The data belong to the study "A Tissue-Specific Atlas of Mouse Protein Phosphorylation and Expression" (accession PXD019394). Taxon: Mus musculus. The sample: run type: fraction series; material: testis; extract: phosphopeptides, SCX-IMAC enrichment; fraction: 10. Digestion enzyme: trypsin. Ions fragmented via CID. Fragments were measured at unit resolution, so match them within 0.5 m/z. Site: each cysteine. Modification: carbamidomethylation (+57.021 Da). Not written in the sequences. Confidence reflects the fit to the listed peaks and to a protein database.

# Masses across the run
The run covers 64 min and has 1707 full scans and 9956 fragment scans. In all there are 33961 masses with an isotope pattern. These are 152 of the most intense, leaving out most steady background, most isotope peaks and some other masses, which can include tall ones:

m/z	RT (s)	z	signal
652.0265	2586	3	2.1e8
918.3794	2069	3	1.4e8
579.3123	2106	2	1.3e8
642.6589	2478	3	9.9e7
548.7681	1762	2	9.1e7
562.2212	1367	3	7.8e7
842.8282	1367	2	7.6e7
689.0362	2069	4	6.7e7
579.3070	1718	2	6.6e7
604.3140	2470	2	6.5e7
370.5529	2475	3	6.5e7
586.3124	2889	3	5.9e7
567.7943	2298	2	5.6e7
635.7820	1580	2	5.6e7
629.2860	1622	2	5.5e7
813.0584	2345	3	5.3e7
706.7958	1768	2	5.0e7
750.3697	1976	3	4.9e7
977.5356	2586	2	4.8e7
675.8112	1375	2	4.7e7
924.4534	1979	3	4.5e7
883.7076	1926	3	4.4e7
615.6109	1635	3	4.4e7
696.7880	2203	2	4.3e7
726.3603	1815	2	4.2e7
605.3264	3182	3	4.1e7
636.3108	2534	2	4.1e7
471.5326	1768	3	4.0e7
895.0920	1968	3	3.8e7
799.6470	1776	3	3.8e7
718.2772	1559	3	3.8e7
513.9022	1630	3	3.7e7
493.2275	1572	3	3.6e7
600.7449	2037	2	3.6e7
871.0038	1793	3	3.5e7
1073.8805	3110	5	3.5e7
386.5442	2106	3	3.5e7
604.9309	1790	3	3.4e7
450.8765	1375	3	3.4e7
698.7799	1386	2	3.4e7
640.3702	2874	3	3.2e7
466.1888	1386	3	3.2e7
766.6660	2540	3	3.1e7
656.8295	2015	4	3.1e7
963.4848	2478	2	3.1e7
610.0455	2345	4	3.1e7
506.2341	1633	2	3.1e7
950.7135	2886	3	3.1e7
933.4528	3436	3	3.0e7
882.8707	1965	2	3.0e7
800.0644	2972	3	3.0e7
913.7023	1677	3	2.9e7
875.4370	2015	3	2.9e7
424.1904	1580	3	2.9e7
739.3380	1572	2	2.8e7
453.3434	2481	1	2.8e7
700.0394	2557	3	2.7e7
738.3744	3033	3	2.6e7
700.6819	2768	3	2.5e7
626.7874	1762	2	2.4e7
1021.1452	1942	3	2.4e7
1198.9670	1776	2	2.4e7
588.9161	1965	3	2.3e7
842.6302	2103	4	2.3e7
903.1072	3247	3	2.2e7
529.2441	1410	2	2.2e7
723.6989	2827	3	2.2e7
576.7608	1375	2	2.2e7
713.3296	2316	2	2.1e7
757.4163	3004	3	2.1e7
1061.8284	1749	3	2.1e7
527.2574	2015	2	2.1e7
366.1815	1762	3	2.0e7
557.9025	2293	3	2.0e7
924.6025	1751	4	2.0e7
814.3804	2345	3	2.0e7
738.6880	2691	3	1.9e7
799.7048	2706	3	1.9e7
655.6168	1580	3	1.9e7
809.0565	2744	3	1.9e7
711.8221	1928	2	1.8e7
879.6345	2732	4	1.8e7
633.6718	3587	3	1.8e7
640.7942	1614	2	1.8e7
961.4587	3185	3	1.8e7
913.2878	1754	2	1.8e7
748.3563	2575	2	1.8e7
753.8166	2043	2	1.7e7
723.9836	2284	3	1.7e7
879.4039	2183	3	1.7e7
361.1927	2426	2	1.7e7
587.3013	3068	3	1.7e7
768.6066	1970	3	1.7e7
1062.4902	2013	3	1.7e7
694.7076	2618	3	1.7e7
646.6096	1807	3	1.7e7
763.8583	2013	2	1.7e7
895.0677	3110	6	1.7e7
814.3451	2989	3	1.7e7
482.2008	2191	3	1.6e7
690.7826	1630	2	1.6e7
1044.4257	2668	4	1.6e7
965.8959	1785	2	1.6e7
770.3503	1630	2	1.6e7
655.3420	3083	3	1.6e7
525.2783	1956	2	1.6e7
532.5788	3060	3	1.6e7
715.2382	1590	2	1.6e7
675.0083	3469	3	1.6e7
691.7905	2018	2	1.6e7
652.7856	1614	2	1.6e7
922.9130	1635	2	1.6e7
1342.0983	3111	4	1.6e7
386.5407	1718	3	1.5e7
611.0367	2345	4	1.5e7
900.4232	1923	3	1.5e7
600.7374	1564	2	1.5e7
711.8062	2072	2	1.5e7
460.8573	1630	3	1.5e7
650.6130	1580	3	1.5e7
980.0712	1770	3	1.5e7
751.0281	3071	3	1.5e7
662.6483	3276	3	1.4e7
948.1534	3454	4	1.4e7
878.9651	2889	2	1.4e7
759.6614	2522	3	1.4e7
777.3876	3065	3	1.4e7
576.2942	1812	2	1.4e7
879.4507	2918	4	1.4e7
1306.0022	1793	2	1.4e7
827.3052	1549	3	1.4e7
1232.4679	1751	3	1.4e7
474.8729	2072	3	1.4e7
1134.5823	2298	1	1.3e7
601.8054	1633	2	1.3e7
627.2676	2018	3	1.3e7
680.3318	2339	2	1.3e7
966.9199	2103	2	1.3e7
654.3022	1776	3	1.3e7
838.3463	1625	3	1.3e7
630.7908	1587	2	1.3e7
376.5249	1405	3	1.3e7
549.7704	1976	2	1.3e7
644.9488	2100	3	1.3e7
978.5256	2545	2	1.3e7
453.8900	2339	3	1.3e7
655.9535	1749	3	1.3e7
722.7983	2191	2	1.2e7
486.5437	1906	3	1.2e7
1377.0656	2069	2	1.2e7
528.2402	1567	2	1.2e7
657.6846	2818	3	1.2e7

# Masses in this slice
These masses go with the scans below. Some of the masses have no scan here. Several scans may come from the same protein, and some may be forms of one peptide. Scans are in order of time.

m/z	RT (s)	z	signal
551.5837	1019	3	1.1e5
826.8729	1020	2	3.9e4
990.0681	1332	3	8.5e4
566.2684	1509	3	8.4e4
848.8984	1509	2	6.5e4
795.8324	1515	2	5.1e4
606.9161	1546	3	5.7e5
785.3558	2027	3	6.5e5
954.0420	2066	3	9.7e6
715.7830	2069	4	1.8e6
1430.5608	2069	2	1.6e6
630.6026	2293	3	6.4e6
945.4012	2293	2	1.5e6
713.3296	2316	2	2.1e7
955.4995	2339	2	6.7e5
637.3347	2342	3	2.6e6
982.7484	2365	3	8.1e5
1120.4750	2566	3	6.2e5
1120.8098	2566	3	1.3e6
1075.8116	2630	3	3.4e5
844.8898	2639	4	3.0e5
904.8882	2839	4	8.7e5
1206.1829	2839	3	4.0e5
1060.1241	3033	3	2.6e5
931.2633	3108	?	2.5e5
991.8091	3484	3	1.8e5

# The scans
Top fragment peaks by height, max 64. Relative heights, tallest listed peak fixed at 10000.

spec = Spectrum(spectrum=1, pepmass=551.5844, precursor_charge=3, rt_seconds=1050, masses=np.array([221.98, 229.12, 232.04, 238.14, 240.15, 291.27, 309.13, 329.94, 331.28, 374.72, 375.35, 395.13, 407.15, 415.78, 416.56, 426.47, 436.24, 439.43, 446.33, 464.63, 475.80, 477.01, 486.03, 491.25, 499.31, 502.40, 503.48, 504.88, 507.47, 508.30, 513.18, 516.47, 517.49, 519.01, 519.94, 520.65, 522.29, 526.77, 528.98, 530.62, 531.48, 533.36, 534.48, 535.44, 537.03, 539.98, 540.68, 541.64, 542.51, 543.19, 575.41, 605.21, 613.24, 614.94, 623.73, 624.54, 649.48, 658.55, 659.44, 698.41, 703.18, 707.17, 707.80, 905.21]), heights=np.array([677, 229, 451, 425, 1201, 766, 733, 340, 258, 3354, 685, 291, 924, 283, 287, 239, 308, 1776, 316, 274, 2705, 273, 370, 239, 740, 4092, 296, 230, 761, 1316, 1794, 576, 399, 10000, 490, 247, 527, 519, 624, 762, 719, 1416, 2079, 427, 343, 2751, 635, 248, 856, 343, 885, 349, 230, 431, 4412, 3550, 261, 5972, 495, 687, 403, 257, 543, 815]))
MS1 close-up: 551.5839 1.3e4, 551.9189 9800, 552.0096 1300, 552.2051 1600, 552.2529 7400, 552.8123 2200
Suggested sequence: [Gln->pyro-Glu]-QKS[Phospho]PAQSDSTTQRR
Confidence: 0.90
Could also be: none found
Protein: AF4/FMR2 family member 4 (Aff4, Q9ESC8)
Peak identities: b2 (240.15); b3-H3PO4 (309.13); y6++ (374.72); b3 (407.15); y12-H3PO4+++ (439.43); y8++ (475.80); p-H3PO4+++ (519.01); y9++ (539.98); y10++ or b5 (575.41); y11++ (623.73); y12-H3PO4++ (658.55); b6 (703.18); b8 (905.21)

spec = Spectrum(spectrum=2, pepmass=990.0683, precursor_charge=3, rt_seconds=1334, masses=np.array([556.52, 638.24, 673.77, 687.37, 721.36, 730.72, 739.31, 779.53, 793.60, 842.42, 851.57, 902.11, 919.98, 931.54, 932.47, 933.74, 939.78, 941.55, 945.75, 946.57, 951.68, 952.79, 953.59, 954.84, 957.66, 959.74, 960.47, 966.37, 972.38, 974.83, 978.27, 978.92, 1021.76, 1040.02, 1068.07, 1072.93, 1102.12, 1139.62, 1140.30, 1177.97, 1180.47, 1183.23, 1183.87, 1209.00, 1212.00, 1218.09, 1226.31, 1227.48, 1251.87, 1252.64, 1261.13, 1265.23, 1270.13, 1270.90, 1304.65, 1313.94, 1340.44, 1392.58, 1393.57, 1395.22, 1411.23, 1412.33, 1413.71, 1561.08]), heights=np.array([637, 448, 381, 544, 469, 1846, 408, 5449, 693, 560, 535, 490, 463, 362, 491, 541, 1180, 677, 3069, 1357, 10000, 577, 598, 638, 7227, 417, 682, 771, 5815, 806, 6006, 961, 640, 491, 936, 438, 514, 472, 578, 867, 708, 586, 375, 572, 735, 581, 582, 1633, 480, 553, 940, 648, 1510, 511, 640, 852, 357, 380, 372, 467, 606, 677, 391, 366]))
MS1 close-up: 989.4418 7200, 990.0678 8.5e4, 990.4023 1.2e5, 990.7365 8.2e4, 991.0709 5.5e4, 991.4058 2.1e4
Suggested sequence: GGGGNSSSSGSGSGSGSGSPSTGSSGSSSS[Phospho]PGARR
Confidence: 0.55
Could also be: GGGGNSSSSGSGSGSGSGSPSTGSSGSSS[Phospho]SPGARR (0.15); none of these (0.30)
Positional isomers that this scan does not fully resolve.
Protein: Aspartyl/asparaginyl beta-hydroxylase (Asph, Q8BSY0), if the peptide is right
Peak identities (top candidate): y5 (556.52); y15++ or y16-H3PO4++ (730.72); y16++ (779.53); y18++ (851.57); p-H3PO4+++ (957.66); y9-H2O (966.37); y26++ (1139.62); y28-H3PO4++ (1177.97); b16 (1180.47); y27++ (1183.23); y29-H2O++ (1261.13); y29++ (1270.13); y30++ (1313.94)

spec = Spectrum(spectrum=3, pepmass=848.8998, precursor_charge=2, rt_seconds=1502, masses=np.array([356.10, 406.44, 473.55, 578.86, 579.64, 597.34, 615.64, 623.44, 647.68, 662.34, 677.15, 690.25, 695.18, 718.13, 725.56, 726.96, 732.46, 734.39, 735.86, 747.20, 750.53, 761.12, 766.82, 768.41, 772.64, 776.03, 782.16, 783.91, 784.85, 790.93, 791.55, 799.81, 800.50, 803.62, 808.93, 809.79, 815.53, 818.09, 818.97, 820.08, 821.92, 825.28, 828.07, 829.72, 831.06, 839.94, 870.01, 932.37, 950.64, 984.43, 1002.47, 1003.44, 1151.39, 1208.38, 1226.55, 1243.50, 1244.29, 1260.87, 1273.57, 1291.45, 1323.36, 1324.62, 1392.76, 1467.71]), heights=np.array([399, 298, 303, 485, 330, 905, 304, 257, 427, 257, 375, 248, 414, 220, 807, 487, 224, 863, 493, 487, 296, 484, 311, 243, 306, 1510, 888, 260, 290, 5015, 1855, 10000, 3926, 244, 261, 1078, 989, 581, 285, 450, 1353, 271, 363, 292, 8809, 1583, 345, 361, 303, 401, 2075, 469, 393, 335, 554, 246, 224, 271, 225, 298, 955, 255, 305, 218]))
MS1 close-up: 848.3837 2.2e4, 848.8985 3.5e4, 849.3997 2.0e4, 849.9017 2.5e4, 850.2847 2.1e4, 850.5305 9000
Suggested sequence: KTGSPGS[Phospho]PSAGGVQSTAK
Confidence: 0.95
Could also be: none found
Protein: Cytoplasmic dynein 1 light intermediate chain 2 (Dync1li2, Q6PDL0)
Peak identities: b4-H2O (356.10); b14-H3PO4++ or b7-H3PO4 (597.34); b7-H2O (677.15); y7 (690.25); b7 (695.18); y16++ (734.39); y8 (747.20); b17++ or y17-H2O++ (776.03); y17++ (784.85); p-H3PO4++ (799.81); p-H2O++ (839.94); y11-H2O (984.43); y11 (1002.47); y11 isotope (1003.44); y12-H2O (1151.39); y13-H2O (1208.38); y13 (1226.55); b14 (1291.45); y14 (1323.36)

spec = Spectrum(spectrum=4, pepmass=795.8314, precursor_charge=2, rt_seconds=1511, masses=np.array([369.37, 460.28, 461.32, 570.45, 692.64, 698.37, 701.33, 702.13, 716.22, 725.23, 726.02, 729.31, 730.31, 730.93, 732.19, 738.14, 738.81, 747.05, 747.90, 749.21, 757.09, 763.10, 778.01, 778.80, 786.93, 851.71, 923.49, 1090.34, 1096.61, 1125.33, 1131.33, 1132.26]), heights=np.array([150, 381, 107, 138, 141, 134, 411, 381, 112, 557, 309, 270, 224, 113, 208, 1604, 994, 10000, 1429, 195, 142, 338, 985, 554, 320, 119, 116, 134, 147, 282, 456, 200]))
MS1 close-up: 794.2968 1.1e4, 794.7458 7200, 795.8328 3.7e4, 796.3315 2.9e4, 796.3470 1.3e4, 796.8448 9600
Suggested sequence: ARLCS[Phospho]SSSSDTSPR
Confidence: 0.65
Could also be: ARLCSSS[Phospho]SSDTSPR (0.10); ARLCSS[Phospho]SSSDTSPR (0.05); none of these (0.20)
Positional isomers that this scan does not fully resolve.
Protein: Zinc finger C3HC-type protein 1 (Zc3hc1, Q80YV2), if the peptide is right
Peak identities (top candidate): y4 (460.28); y4 isotope (461.32); y7-NH3 (732.19); b6-NH3 (738.14); p-H3PO4++ (747.05); p-H2O++ (786.93); b10 (1131.33); b10 isotope (1132.26)

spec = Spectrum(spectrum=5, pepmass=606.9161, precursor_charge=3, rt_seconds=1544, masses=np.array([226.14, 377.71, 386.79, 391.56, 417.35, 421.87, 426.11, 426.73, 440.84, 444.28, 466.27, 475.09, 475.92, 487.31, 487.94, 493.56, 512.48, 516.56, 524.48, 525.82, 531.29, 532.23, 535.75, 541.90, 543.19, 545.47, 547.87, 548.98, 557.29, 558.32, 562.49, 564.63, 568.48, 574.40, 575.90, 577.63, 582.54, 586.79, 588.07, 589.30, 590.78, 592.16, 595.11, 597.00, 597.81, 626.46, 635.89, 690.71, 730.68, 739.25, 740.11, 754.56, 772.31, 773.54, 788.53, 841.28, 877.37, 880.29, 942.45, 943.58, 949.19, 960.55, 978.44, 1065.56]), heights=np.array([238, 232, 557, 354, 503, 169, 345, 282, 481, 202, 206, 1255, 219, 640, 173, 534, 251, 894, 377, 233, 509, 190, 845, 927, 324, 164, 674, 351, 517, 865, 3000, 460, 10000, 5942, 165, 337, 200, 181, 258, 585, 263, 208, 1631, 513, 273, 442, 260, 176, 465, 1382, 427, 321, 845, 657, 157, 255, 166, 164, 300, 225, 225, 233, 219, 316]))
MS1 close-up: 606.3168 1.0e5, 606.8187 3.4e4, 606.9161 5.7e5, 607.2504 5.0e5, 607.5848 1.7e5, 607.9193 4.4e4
Suggested sequence: SSS[Phospho]PERRS[Phospho]PGSPVCR
Confidence: 0.50
Could also be: S[Phospho]SSPERRS[Phospho]PGSPVCR (0.30); SS[Phospho]SPERRS[Phospho]PGSPVCR (0.15)
Positional isomers that this scan does not fully resolve.
Protein: Glucocorticoid-induced transcript 1 protein (Glcci1, Q8K3I9)
Peak identities (top candidate): y7++ (386.79); b7++ (440.84); b8-H3PO4++ (475.09); b14-H3PO4+++ or y13-H3PO4+++ (516.56); y4 (531.29); y4 isotope (532.23); b5 (568.48); p-H3PO4+++ (574.40); y12++ (739.25); y7 (772.31); b7 (880.29)

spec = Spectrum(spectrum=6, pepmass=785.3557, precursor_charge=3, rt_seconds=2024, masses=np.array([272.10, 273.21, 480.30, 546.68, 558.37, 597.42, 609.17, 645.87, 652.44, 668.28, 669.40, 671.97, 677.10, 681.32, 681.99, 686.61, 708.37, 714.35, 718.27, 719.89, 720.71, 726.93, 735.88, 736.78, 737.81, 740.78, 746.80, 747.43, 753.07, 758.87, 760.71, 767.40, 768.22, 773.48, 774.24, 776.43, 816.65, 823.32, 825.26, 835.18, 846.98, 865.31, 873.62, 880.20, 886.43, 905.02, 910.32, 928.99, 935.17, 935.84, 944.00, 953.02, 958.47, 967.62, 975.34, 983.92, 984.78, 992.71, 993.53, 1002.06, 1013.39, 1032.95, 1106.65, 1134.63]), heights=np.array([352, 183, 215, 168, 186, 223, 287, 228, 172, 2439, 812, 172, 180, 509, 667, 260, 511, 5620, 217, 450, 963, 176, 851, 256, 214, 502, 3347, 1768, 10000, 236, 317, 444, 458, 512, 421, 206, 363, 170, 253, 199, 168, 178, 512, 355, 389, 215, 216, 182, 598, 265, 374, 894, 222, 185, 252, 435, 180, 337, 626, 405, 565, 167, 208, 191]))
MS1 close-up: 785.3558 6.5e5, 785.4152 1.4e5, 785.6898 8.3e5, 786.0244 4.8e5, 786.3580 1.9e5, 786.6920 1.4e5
Suggested sequence: VDHGAEIITQS[Phospho]PSRSSVAS[Phospho]PR
Confidence: 0.30
Could also be: VDHGAEIITQSPSRSS[Phospho]VAS[Phospho]PR (0.30); VDHGAEIITQSPS[Phospho]RSSVAS[Phospho]PR (0.15); VDHGAEIITQSPSRS[Phospho]SVAS[Phospho]PR (0.15); none of these (0.10)
Positional isomers that this scan does not fully resolve.
Protein: Microtubule-associated protein 2 (Map2, P20357)
Peak identities (top candidate): y2 (272.10); b5 (480.30); y11++ (645.87); y18+++ (668.28); y19+++ (714.35); p-H3PO4+++ (753.07); y18-H3PO4++ (953.02); b18++ (958.47); y18++ (1002.06)

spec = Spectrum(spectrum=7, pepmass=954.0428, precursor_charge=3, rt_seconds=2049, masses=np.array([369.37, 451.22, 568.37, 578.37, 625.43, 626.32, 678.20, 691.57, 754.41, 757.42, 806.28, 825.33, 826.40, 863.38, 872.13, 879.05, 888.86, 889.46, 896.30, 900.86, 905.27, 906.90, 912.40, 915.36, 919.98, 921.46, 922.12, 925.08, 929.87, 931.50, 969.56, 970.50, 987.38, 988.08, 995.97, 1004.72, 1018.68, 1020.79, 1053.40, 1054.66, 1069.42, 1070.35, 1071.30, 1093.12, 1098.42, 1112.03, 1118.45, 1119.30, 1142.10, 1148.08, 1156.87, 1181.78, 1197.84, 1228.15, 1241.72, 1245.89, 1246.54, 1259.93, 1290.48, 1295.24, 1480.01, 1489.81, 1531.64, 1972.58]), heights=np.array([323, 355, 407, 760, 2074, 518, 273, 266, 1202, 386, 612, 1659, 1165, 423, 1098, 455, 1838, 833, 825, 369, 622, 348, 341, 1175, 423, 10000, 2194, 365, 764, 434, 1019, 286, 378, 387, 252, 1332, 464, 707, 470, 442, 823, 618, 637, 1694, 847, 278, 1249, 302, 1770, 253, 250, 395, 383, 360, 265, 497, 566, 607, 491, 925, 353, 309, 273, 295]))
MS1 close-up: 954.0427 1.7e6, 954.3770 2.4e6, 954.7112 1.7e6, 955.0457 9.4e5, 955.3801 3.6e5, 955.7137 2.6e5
Suggested sequence: LPAPAKPEQDS[Phospho]DS[Phospho]DS[Phospho]EGAAEGPAGAPR
Confidence: 0.85
Could also be: none of these (0.15)
Protein: NFATC2-interacting protein (Nfatc2ip, O09130)
Peak identities: y6 (568.37); b6 (578.37); y7 or y13++ (625.43); y8 (754.41); b14++ (806.28); y9 (825.33); y10 (896.30); b16-H3PO4++ (905.27); b9-NH3 (915.36); p-H3PO4+++ (921.46); b18-H3PO4++ (969.56); b19-H3PO4++ (1004.72); b18++ (1018.68); b20-H3PO4++ (1069.42); y21-H3PO4++ or y20++ (1093.12); b20++ (1118.45); y21++ (1142.10); y22-H3PO4++ (1156.87); b23-H3PO4++ (1181.78); b25-H3PO4++ (1245.89); b25++ (1295.24); y15 (1531.64)

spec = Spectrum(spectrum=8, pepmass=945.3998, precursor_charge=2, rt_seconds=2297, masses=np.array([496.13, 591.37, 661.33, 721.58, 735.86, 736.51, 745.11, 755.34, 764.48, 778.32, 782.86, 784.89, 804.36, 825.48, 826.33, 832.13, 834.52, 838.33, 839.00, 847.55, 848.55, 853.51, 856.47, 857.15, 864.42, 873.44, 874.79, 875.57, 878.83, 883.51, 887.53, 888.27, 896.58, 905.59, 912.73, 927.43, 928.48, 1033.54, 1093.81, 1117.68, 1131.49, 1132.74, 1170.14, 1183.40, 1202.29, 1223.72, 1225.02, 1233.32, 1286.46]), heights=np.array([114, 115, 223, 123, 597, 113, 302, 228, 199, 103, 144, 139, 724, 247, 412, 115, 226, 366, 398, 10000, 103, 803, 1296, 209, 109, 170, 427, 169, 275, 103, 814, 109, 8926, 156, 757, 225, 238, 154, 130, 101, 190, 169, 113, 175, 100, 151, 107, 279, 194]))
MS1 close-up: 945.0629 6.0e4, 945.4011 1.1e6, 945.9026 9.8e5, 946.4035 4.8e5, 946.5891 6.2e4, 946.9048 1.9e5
Suggested sequence: ALHGAQT[Phospho]S[Phospho]DEERFLR
Confidence: 0.90
Could also be: none found
Protein: SRA stem-loop-interacting RNA-binding protein, mitochondrial (Slirp, Q9D8T7)
Peak identities: b7-H3PO4 (661.33); y12-H3PO4++ (735.86); y13-H3PO4++ (804.36); y13++ (853.51); p-H3PO4++ (896.58); y8-H3PO4 (1033.54)

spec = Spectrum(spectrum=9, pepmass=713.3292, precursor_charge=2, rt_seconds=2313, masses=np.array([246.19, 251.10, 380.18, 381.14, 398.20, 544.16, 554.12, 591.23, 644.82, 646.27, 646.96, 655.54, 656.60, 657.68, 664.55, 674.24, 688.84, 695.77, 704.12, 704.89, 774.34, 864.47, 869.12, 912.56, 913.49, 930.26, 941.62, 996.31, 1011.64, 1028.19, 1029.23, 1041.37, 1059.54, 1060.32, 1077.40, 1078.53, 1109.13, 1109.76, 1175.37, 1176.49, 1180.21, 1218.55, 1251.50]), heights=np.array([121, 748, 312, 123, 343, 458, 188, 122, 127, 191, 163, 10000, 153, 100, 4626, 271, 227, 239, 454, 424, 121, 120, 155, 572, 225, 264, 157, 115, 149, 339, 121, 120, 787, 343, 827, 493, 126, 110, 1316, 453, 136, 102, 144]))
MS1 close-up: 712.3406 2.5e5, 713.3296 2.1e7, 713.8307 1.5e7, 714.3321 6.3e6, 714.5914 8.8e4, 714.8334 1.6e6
Suggested sequence: HLFSS[Phospho]TENLAAR
Confidence: 0.80
Could also be: HLFS[Phospho]STENLAAR (0.15)
Positional isomers that this scan does not fully resolve.
Protein: Rab11 family-interacting protein 1 (Rab11fip1, Q9D620)
Peak identities (top candidate): b2 (251.10); b3-H2O (380.18); b3 (398.20); y5 (544.16); b5-H3PO4 (554.12); p-H3PO4++ (664.55); p-H2O++ (704.12); y9-H3PO4 (930.26); b8 (996.31); y9 (1028.19); y9 isotope (1029.23); y10-H3PO4 (1077.40); y10-H3PO4 isotope (1078.53); y10 (1175.37); y10 isotope (1176.49); b11 (1251.50)

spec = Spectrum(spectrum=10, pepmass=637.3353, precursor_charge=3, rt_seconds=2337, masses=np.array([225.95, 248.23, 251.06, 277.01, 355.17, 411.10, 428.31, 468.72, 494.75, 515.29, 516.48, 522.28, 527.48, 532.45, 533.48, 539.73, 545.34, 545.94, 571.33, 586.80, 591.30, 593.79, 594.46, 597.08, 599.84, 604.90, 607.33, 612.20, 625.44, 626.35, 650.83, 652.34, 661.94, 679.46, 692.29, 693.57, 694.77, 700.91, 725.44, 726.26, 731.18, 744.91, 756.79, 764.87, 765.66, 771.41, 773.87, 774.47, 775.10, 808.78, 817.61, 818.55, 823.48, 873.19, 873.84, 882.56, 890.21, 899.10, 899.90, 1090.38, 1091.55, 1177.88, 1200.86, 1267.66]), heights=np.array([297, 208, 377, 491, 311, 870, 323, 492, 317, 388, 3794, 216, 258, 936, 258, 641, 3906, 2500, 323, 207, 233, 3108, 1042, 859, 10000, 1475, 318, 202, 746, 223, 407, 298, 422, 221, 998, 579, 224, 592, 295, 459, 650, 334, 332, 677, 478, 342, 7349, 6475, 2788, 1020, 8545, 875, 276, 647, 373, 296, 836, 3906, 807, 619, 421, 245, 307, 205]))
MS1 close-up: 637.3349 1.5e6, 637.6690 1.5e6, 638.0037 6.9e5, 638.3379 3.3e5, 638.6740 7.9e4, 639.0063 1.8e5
Suggested sequence: [Acetyl]-AYSPQEEKDKVVFVTK
Confidence: 0.99
Could also be: none found
Protein: Expressed sequence AU015836 (AU015836, B1ASY6)
Peak identities: y2 (248.23); b2 (277.01); y7++ (411.10); y13+++ (516.48); y9++ (532.45); b9++ (545.94); b5-H2O (571.33); y10++ (597.08); y15+++ (599.84); y6 (692.29); y12++ (725.44); y13++ (773.87); y14-H2O++ or y14-NH3++ (808.78); y14++ (817.61); b15++ (882.56); y15-H2O++ (890.21); y15++ (899.10); b9 (1090.38); b9 isotope (1091.55)

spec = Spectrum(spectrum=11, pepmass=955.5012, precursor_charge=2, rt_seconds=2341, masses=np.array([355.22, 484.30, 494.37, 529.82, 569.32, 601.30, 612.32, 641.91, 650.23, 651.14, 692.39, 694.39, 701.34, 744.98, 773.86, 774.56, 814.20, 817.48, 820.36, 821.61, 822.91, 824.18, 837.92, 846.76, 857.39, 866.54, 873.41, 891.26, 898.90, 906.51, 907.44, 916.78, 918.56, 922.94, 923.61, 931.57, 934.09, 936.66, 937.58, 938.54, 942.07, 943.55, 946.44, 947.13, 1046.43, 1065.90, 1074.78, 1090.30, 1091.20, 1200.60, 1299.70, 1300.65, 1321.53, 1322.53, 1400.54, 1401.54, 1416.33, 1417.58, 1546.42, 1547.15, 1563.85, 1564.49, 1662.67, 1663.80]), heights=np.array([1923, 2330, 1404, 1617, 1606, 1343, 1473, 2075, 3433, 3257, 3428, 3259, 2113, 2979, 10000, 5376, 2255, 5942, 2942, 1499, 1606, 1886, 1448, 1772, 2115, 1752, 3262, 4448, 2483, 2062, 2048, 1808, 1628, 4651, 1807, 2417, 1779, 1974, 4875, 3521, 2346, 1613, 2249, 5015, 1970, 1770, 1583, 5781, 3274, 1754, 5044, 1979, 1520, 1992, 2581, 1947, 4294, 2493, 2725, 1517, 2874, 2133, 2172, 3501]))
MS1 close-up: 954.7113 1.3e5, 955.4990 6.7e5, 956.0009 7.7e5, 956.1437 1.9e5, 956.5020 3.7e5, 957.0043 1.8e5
The same neutral mass as scan 10, at another charge and at about the same time. The peaks in common include that scan's b9, y6, y13++, y14++ and y15++.
Suggested sequence: [Acetyl]-AYSPQEEKDKVVFVTK
Confidence: 0.99
Could also be: none found
Protein: Expressed sequence AU015836 (AU015836, B1ASY6)
Peak identities: y4 (494.37); y6 (692.39); y13++ (773.86); y14++ (817.48); y7 (820.36); y15++ (898.90); p-H2O++ (946.44); y9-NH3 (1046.43); b9 (1090.30); b9 isotope (1091.20); y11 (1321.53); b12 (1416.33); b13 (1563.85); b14 (1662.67)

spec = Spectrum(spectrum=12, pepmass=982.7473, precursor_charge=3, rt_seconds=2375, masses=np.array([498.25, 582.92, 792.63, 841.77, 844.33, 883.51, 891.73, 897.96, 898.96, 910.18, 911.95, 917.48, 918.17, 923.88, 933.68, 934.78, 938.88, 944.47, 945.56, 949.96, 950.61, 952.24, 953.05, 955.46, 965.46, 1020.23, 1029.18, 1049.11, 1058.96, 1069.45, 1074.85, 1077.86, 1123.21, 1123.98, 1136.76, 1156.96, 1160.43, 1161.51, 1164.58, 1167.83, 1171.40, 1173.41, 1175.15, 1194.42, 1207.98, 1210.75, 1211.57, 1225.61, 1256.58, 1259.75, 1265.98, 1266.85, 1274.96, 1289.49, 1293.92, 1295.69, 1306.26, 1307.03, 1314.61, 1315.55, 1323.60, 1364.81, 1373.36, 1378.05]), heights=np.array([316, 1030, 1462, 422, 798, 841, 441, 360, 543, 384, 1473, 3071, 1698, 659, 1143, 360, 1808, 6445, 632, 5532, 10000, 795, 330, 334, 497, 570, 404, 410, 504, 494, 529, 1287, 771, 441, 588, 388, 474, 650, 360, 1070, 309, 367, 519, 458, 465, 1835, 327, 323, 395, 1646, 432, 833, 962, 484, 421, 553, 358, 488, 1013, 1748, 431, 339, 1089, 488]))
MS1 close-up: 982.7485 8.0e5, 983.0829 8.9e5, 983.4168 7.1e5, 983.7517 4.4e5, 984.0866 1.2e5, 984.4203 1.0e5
Suggested sequence: NSVQSGES[Phospho]DS[Phospho]DEEEESREPPIKLPK
Confidence: 0.50
Could also be: NSVQS[Phospho]GESDS[Phospho]DEEEESREPPIKLPK (0.20); NSVQS[Phospho]GES[Phospho]DSDEEEESREPPIKLPK (0.20)
Positional isomers that this scan does not fully resolve.
Protein: E3 ubiquitin-protein ligase MYCBP2 (Mycbp2, Q7TPH6)
Peak identities (top candidate): y10++ (582.92); y7 (792.63); p-H3PO4+++ (949.96); b18-H3PO4++ (1029.18); y9 (1077.86); y18++ (1123.21); b20++ (1175.15); y21-H3PO4++ (1210.75); y21++ (1259.75); y22-H3PO4++ (1274.96); y11 (1293.92); b22++ (1295.69); y22-H2O++ (1314.61); y23++ (1373.36)

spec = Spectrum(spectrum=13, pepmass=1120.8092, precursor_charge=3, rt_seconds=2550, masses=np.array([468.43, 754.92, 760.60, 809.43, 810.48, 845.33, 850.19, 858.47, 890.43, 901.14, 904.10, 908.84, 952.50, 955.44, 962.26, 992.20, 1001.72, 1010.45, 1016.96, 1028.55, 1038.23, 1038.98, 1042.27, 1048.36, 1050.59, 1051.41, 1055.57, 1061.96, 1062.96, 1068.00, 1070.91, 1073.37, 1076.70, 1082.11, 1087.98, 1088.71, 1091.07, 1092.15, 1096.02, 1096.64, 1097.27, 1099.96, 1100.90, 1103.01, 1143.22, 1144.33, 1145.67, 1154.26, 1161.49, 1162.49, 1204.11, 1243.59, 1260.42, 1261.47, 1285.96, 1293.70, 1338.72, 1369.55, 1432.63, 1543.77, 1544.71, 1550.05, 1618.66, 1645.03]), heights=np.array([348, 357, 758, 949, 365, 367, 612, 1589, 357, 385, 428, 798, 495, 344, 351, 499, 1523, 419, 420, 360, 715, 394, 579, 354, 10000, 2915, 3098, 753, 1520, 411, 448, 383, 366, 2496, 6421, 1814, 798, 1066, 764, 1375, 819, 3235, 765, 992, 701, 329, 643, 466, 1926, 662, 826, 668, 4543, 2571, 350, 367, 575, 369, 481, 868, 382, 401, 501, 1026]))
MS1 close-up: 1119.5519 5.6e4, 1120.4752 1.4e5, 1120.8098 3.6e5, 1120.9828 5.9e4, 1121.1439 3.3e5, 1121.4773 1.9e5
Suggested sequence: NKDSASDTASAIVPSVTPS[Phospho]VDS[Phospho]DDESFSKDK with an M+1 precursor
Confidence: 0.35
Could also be: NKDSASDTASAIVPSVTPS[Phospho]VDSDDES[Phospho]FSKDK with an M+1 precursor (0.15); NKDSASDTASAIVPSVTPS[Phospho]VDSDDESFS[Phospho]KDK with an M+1 precursor (0.15); NKDSASDTASAIVPSVTPSVDSDDES[Phospho]FS[Phospho]KDK with an M+1 precursor (0.10); none of these (0.25)
Positional isomers that this scan does not fully resolve.
Protein: Rab11 family-interacting protein 1 (Rab11fip1, Q9D620), if the peptide is right
Peak identities (top candidate): y14-H3PO4++ (809.43); y14++ (858.47); b9 (890.43); y15++ (908.84); b11 (1048.36); y18++ (1050.59); b21++ (1061.96); p-H3PO4+++ (1087.98); b22-H3PO4++ (1096.64); y19++ (1099.96); y21-H3PO4++ (1143.22); b22++ (1145.67); b23-H3PO4++ (1154.26); b12 (1161.49); b12 isotope (1162.49); b13-NH3 (1243.59); b24++ or b13 (1260.42); b16 (1543.77); b16 isotope (1544.71); y13 (1618.66); b17 (1645.03)

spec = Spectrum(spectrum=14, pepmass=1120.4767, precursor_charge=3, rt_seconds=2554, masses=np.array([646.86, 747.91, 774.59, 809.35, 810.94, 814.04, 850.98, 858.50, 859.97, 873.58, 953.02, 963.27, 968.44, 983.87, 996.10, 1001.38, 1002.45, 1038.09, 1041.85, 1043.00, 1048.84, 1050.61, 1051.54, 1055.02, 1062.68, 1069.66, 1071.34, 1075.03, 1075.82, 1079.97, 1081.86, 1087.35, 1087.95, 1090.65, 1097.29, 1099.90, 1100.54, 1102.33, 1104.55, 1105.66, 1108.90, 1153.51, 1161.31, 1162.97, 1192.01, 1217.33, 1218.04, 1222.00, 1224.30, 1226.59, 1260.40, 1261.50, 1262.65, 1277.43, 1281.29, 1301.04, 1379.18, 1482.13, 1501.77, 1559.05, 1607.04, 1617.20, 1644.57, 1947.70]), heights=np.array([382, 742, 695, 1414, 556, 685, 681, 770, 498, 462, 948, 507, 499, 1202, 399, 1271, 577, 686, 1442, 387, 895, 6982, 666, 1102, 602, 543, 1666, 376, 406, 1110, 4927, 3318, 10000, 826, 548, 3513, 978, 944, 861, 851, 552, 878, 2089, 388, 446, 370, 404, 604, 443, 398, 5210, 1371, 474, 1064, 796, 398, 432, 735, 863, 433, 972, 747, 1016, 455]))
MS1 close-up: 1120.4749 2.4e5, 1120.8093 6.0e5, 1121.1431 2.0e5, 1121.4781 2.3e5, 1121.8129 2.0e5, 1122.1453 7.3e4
Suggested sequence: NKDSASDTASAIVPSVTPS[Phospho]VDSDDESFS[Phospho]KDK
Confidence: 0.15
Could also be: NKDSASDTASAIVPSVTPS[Phospho]VDSDDES[Phospho]FSKDK (0.15); NKDSASDTASAIVPSVTPSVDS[Phospho]DDESFS[Phospho]KDK (0.10); NKDSASDTASAIVPSVTPSVDS[Phospho]DDES[Phospho]FSKDK (0.10); none of these (0.50)
Positional isomers that this scan does not fully resolve.
Protein: Rab11 family-interacting protein 1 (Rab11fip1, Q9D620), if the peptide is right
Peak identities (top candidate): y14-H3PO4++ (809.35); y15-H3PO4++ (859.97); y17-H3PO4++ (953.02); y18-H3PO4++ or y28+++ (1001.38); y18-NH3++ or y18-H2O++ (1041.85); y18++ (1050.61); p-H3PO4+++ (1087.95); y19++ (1099.90); b12 (1161.31); b23++ (1162.97); y21++ (1192.01); y23-H3PO4++ (1222.00); b13 (1260.40); b13 isotope (1261.50); y25++ (1379.18); y28++ (1501.77); y29++ (1559.05); b30++ (1607.04); b17 (1644.57)

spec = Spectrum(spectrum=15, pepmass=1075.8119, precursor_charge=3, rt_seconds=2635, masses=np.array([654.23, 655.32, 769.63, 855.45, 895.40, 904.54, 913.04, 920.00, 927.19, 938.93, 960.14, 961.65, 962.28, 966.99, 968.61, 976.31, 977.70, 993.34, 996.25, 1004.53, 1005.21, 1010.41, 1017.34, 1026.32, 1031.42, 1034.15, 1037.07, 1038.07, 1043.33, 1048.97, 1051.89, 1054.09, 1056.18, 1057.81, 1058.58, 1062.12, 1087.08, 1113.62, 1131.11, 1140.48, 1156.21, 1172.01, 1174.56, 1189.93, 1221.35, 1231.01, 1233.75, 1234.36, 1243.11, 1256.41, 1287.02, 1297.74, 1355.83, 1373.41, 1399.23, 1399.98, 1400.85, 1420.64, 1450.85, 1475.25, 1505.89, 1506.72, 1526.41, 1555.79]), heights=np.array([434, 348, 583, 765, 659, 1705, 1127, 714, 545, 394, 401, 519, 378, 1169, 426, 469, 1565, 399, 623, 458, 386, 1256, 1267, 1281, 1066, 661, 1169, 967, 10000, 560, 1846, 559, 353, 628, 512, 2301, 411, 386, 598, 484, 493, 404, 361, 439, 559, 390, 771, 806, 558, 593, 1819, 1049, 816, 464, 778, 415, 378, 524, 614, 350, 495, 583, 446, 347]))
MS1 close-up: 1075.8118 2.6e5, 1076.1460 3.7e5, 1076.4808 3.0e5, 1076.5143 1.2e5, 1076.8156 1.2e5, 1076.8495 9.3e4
Suggested sequence: LTLTSDESTLIEDGNGRSDGS[Phospho]LDDGDGIHR
Confidence: 0.75
Could also be: LTLTSDESTLIEDGNGRS[Phospho]DGSLDDGDGIHR (0.25)
Positional isomers that this scan does not fully resolve.
Protein: Serine incorporator 1 (Serinc1, Q9QZI8)
Peak identities (top candidate): y6 (654.23); y17-H3PO4++ (855.45); y17++ (904.54); y18-H3PO4++ (913.04); y27+++ (966.99); y19-H3PO4++ (977.70); y19-H2O++ (1017.34); y19++ (1026.32); b20++ (1031.42); y20-H3PO4++ (1034.15); p-H3PO4+++ (1043.33); b11 (1174.56); y11 (1221.35); y23++ (1233.75); b24++ (1287.02); y25++ (1355.83); y26++ (1399.23)

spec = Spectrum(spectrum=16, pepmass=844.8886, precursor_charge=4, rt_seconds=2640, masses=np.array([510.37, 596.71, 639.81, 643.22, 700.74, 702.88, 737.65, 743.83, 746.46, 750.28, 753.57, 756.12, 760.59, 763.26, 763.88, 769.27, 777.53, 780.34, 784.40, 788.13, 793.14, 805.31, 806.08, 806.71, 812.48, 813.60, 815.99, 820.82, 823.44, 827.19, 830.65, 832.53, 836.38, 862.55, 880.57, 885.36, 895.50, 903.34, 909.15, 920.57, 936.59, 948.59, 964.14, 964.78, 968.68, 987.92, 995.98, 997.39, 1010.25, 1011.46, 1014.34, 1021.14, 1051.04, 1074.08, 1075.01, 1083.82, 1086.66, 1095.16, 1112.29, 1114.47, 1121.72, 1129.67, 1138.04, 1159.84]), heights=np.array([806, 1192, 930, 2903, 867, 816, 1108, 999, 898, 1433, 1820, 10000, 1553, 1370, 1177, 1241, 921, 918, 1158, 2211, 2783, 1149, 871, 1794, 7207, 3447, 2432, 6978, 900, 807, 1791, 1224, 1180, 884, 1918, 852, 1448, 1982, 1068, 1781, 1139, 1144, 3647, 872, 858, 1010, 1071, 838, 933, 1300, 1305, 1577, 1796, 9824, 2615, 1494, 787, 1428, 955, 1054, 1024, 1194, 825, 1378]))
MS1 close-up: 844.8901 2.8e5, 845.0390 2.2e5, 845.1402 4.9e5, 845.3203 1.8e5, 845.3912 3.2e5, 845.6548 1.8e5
Suggested sequence: LNS[Phospho]QESDEEPQISDVPHISKGDMAAQITTR
Confidence: 0.50
Could also be: LNSQES[Phospho]DEEPQISDVPHISKGDMAAQITTR (0.35); none of these (0.15)
Positional isomers that this scan does not fully resolve.
Protein: Microtubule-actin cross-linking factor 1, isoforms 1/2/3/4 (Macf1, Q9QXZ0)
Peak identities (top candidate): y21+++ or b7-H3PO4 (756.12); p-H3PO4++++ (820.82); b8-H3PO4 (885.36); y17++ or b25+++ (920.57); y18++ (964.14); b9-H3PO4 (1014.34); b9 (1112.29)

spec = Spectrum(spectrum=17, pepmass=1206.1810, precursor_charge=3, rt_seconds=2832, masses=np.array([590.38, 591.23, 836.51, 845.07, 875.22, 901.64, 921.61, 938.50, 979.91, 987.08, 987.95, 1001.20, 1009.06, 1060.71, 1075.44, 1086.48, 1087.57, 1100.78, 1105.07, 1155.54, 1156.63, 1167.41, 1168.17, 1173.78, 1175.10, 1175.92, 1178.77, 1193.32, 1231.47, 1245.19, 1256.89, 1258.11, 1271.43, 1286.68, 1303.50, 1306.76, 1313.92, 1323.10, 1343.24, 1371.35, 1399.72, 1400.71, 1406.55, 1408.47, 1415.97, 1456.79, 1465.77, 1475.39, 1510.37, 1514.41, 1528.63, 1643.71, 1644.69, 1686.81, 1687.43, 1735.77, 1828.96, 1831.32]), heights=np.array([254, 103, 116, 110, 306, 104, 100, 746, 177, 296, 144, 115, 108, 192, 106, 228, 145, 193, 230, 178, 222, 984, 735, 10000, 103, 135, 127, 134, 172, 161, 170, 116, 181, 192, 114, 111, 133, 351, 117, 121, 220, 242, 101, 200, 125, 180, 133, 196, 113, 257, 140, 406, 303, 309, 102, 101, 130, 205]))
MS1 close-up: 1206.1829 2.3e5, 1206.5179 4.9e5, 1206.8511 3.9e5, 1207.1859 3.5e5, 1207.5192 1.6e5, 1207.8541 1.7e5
Suggested sequence: MGPFVERGPDEAIEDGEEGS[Phospho]EDDAEWVVTKDK
Confidence: 0.90
Could also be: MGPFVERGPDEAIEDGEEGSEDDAEWVVT[Phospho]KDK (0.05)
Positional isomers that this scan does not fully resolve.
Protein: EH domain-containing protein 2 (Ehd2, Q8BH64)
Peak identities (top candidate): y5 (590.38); y5 isotope (591.23); y17-H3PO4++ (938.50); b10 (1086.48); b10 isotope (1087.57); b21++ (1156.63); p-H3PO4+++ (1173.78); b13 (1399.72); y25++ (1400.71); b15 (1643.71); b15 isotope (1644.69); b31-H3PO4++ (1686.81)

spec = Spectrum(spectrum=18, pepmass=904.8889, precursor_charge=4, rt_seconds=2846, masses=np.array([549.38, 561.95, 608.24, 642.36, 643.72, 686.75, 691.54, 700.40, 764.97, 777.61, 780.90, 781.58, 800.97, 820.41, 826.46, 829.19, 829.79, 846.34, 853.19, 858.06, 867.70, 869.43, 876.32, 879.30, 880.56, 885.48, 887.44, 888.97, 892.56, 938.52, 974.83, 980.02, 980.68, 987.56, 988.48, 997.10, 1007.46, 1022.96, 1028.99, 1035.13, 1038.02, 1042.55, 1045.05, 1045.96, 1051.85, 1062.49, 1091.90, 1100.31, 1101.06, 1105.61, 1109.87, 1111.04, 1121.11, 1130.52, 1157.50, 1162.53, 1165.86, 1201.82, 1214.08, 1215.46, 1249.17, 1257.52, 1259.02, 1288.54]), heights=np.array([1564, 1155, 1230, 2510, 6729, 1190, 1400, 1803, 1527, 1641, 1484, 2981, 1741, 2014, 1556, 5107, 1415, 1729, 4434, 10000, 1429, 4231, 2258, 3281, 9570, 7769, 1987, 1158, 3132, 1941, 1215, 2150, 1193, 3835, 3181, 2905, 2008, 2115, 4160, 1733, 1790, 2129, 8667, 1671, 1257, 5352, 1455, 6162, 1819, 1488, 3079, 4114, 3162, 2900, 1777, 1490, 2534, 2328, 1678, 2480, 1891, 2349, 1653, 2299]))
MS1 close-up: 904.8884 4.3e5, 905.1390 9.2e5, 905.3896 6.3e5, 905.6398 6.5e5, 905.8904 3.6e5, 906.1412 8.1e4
Suggested sequence: MGPFVERGPDEAIEDGEEGS[Phospho]EDDAEWVVTKDK
Confidence: 0.75
Could also be: MGPFVERGPDEAIEDGEEGSEDDAEWVVT[Phospho]KDK (0.15)
Positional isomers that this scan does not fully resolve.
Protein: EH domain-containing protein 2 (Ehd2, Q8BH64)
Peak identities (top candidate): b11++ (608.24); b12++ (643.72); b13++ (700.40); b14++ (764.97); p-H3PO4++++ (880.56); y17-H3PO4++ (938.52); b18++ (980.02); y17++ (987.56); y18++ (1045.05); y28+++ (1062.49); b20++ (1091.90); y19++ (1109.87); y20++ (1165.86); y21++ (1201.82); b22++ (1214.08); b11 (1215.46)

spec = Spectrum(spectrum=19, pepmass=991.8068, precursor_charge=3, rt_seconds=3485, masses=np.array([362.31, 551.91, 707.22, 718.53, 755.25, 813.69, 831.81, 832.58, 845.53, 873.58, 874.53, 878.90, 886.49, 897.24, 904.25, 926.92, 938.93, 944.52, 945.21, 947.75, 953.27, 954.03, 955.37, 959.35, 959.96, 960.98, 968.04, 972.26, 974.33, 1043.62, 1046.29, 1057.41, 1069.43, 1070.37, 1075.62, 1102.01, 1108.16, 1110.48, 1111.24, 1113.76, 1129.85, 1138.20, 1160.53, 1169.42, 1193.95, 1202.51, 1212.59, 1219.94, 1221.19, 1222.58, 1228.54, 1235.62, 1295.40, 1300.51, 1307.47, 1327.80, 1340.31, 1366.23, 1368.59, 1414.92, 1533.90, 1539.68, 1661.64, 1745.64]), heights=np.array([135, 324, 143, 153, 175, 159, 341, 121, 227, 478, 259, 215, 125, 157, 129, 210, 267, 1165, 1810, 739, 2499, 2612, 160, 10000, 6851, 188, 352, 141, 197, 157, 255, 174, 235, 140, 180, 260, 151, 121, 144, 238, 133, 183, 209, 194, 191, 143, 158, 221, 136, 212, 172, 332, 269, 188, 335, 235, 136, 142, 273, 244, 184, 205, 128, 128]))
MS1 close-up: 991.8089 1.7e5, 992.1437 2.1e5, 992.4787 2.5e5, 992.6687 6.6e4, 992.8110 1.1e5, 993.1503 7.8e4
Suggested sequence: STSLS[Phospho]RLEDLLQDSMDEKEQLIQSK
Confidence: 0.40
Could also be: S[Phospho]TSLSRLEDLLQDSMDEKEQLIQSK (0.25); STS[Phospho]LSRLEDLLQDSMDEKEQLIQSK (0.20); ST[Phospho]SLSRLEDLLQDSMDEKEQLIQSK (0.10)
Positional isomers that this scan does not fully resolve.
Protein: Microtubule-actin cross-linking factor 1, isoforms 1/2/3/4 (Macf1, Q9QXZ0)
Peak identities (top candidate): y9++ (551.91); y7 (845.53); b15++ (878.90); y16++ (953.27); b8 (954.03); p-H3PO4+++ (959.35); b9 (1069.43); b9 isotope (1070.37); b11 (1295.40)

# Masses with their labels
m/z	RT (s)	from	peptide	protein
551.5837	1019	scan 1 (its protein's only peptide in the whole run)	[Gln->pyro-Glu]-QKS[Phospho]PAQSDSTTQRR	Aff4 (rests on one peptide)
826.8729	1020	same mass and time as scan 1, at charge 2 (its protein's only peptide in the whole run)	[Gln->pyro-Glu]-QKS[Phospho]PAQSDSTTQRR	Aff4 (rests on one peptide)
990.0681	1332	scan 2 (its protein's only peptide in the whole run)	GGGGNSSSSGSGSGSGSGSPSTGSSGSSSS[Phospho]PGARR (uncertain)	Asph, if the peptide is right (rests on one peptide)
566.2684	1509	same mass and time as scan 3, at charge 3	KTGSPGS[Phospho]PSAGGVQSTAK	Dync1li2
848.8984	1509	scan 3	KTGSPGS[Phospho]PSAGGVQSTAK	Dync1li2
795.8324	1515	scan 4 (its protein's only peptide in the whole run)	ARLCS[Phospho]SSSSDTSPR (uncertain)	Zc3hc1, if the peptide is right (rests on one peptide)
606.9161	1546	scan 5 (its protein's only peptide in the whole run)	SSS[Phospho]PERRS[Phospho]PGSPVCR (site uncertain)	Glcci1 (rests on one peptide)
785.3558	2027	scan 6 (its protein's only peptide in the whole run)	VDHGAEIITQS[Phospho]PSRSSVAS[Phospho]PR (site uncertain)	Map2 (rests on one peptide)
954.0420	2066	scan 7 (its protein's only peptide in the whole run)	LPAPAKPEQDS[Phospho]DS[Phospho]DS[Phospho]EGAAEGPAGAPR	Nfatc2ip (rests on one peptide)
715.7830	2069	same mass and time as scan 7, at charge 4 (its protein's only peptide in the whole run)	LPAPAKPEQDS[Phospho]DS[Phospho]DS[Phospho]EGAAEGPAGAPR	Nfatc2ip (rests on one peptide)
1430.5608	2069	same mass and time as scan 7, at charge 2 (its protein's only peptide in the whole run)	LPAPAKPEQDS[Phospho]DS[Phospho]DS[Phospho]EGAAEGPAGAPR	Nfatc2ip (rests on one peptide)
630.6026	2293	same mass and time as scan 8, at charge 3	ALHGAQT[Phospho]S[Phospho]DEERFLR	Slirp
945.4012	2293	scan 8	ALHGAQT[Phospho]S[Phospho]DEERFLR	Slirp
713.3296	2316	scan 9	HLFSS[Phospho]TENLAAR (site uncertain)	Rab11fip1
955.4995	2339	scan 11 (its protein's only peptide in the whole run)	[Acetyl]-AYSPQEEKDKVVFVTK	Expressed sequence AU015836 (B1ASY6) (rests on one peptide)
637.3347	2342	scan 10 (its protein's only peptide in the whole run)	[Acetyl]-AYSPQEEKDKVVFVTK	Expressed sequence AU015836 (B1ASY6) (rests on one peptide)
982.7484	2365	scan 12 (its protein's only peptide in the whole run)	NSVQSGES[Phospho]DS[Phospho]DEEEESREPPIKLPK (site uncertain)	Mycbp2 (rests on one peptide)
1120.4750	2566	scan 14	NKDSASDTASAIVPSVTPS[Phospho]VDSDDESFS[Phospho]KDK (only a guess)	Rab11fip1, if the peptide is right
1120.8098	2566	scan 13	NKDSASDTASAIVPSVTPS[Phospho]VDS[Phospho]DDESFSKDK with an M+1 precursor (only a guess)	Rab11fip1, if the peptide is right
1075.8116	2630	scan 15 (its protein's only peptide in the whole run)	LTLTSDESTLIEDGNGRSDGS[Phospho]LDDGDGIHR (site uncertain)	Serinc1 (rests on one peptide)
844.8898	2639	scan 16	LNS[Phospho]QESDEEPQISDVPHISKGDMAAQITTR (site uncertain)	Macf1
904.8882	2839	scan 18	MGPFVERGPDEAIEDGEEGS[Phospho]EDDAEWVVTKDK (site uncertain)	Ehd2
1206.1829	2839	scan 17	MGPFVERGPDEAIEDGEEGS[Phospho]EDDAEWVVTKDK (site uncertain)	Ehd2
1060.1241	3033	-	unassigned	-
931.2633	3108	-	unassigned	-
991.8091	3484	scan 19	STSLS[Phospho]RLEDLLQDSMDEKEQLIQSK (site uncertain)	Macf1

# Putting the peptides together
- Scans 16 and 19: 2 peptides of Microtubule-actin cross-linking factor 1, isoforms 1/2/3/4 (Macf1, Q9QXZ0). These scans cover residues 818-842 and 3080-3109 of its 7354 residues.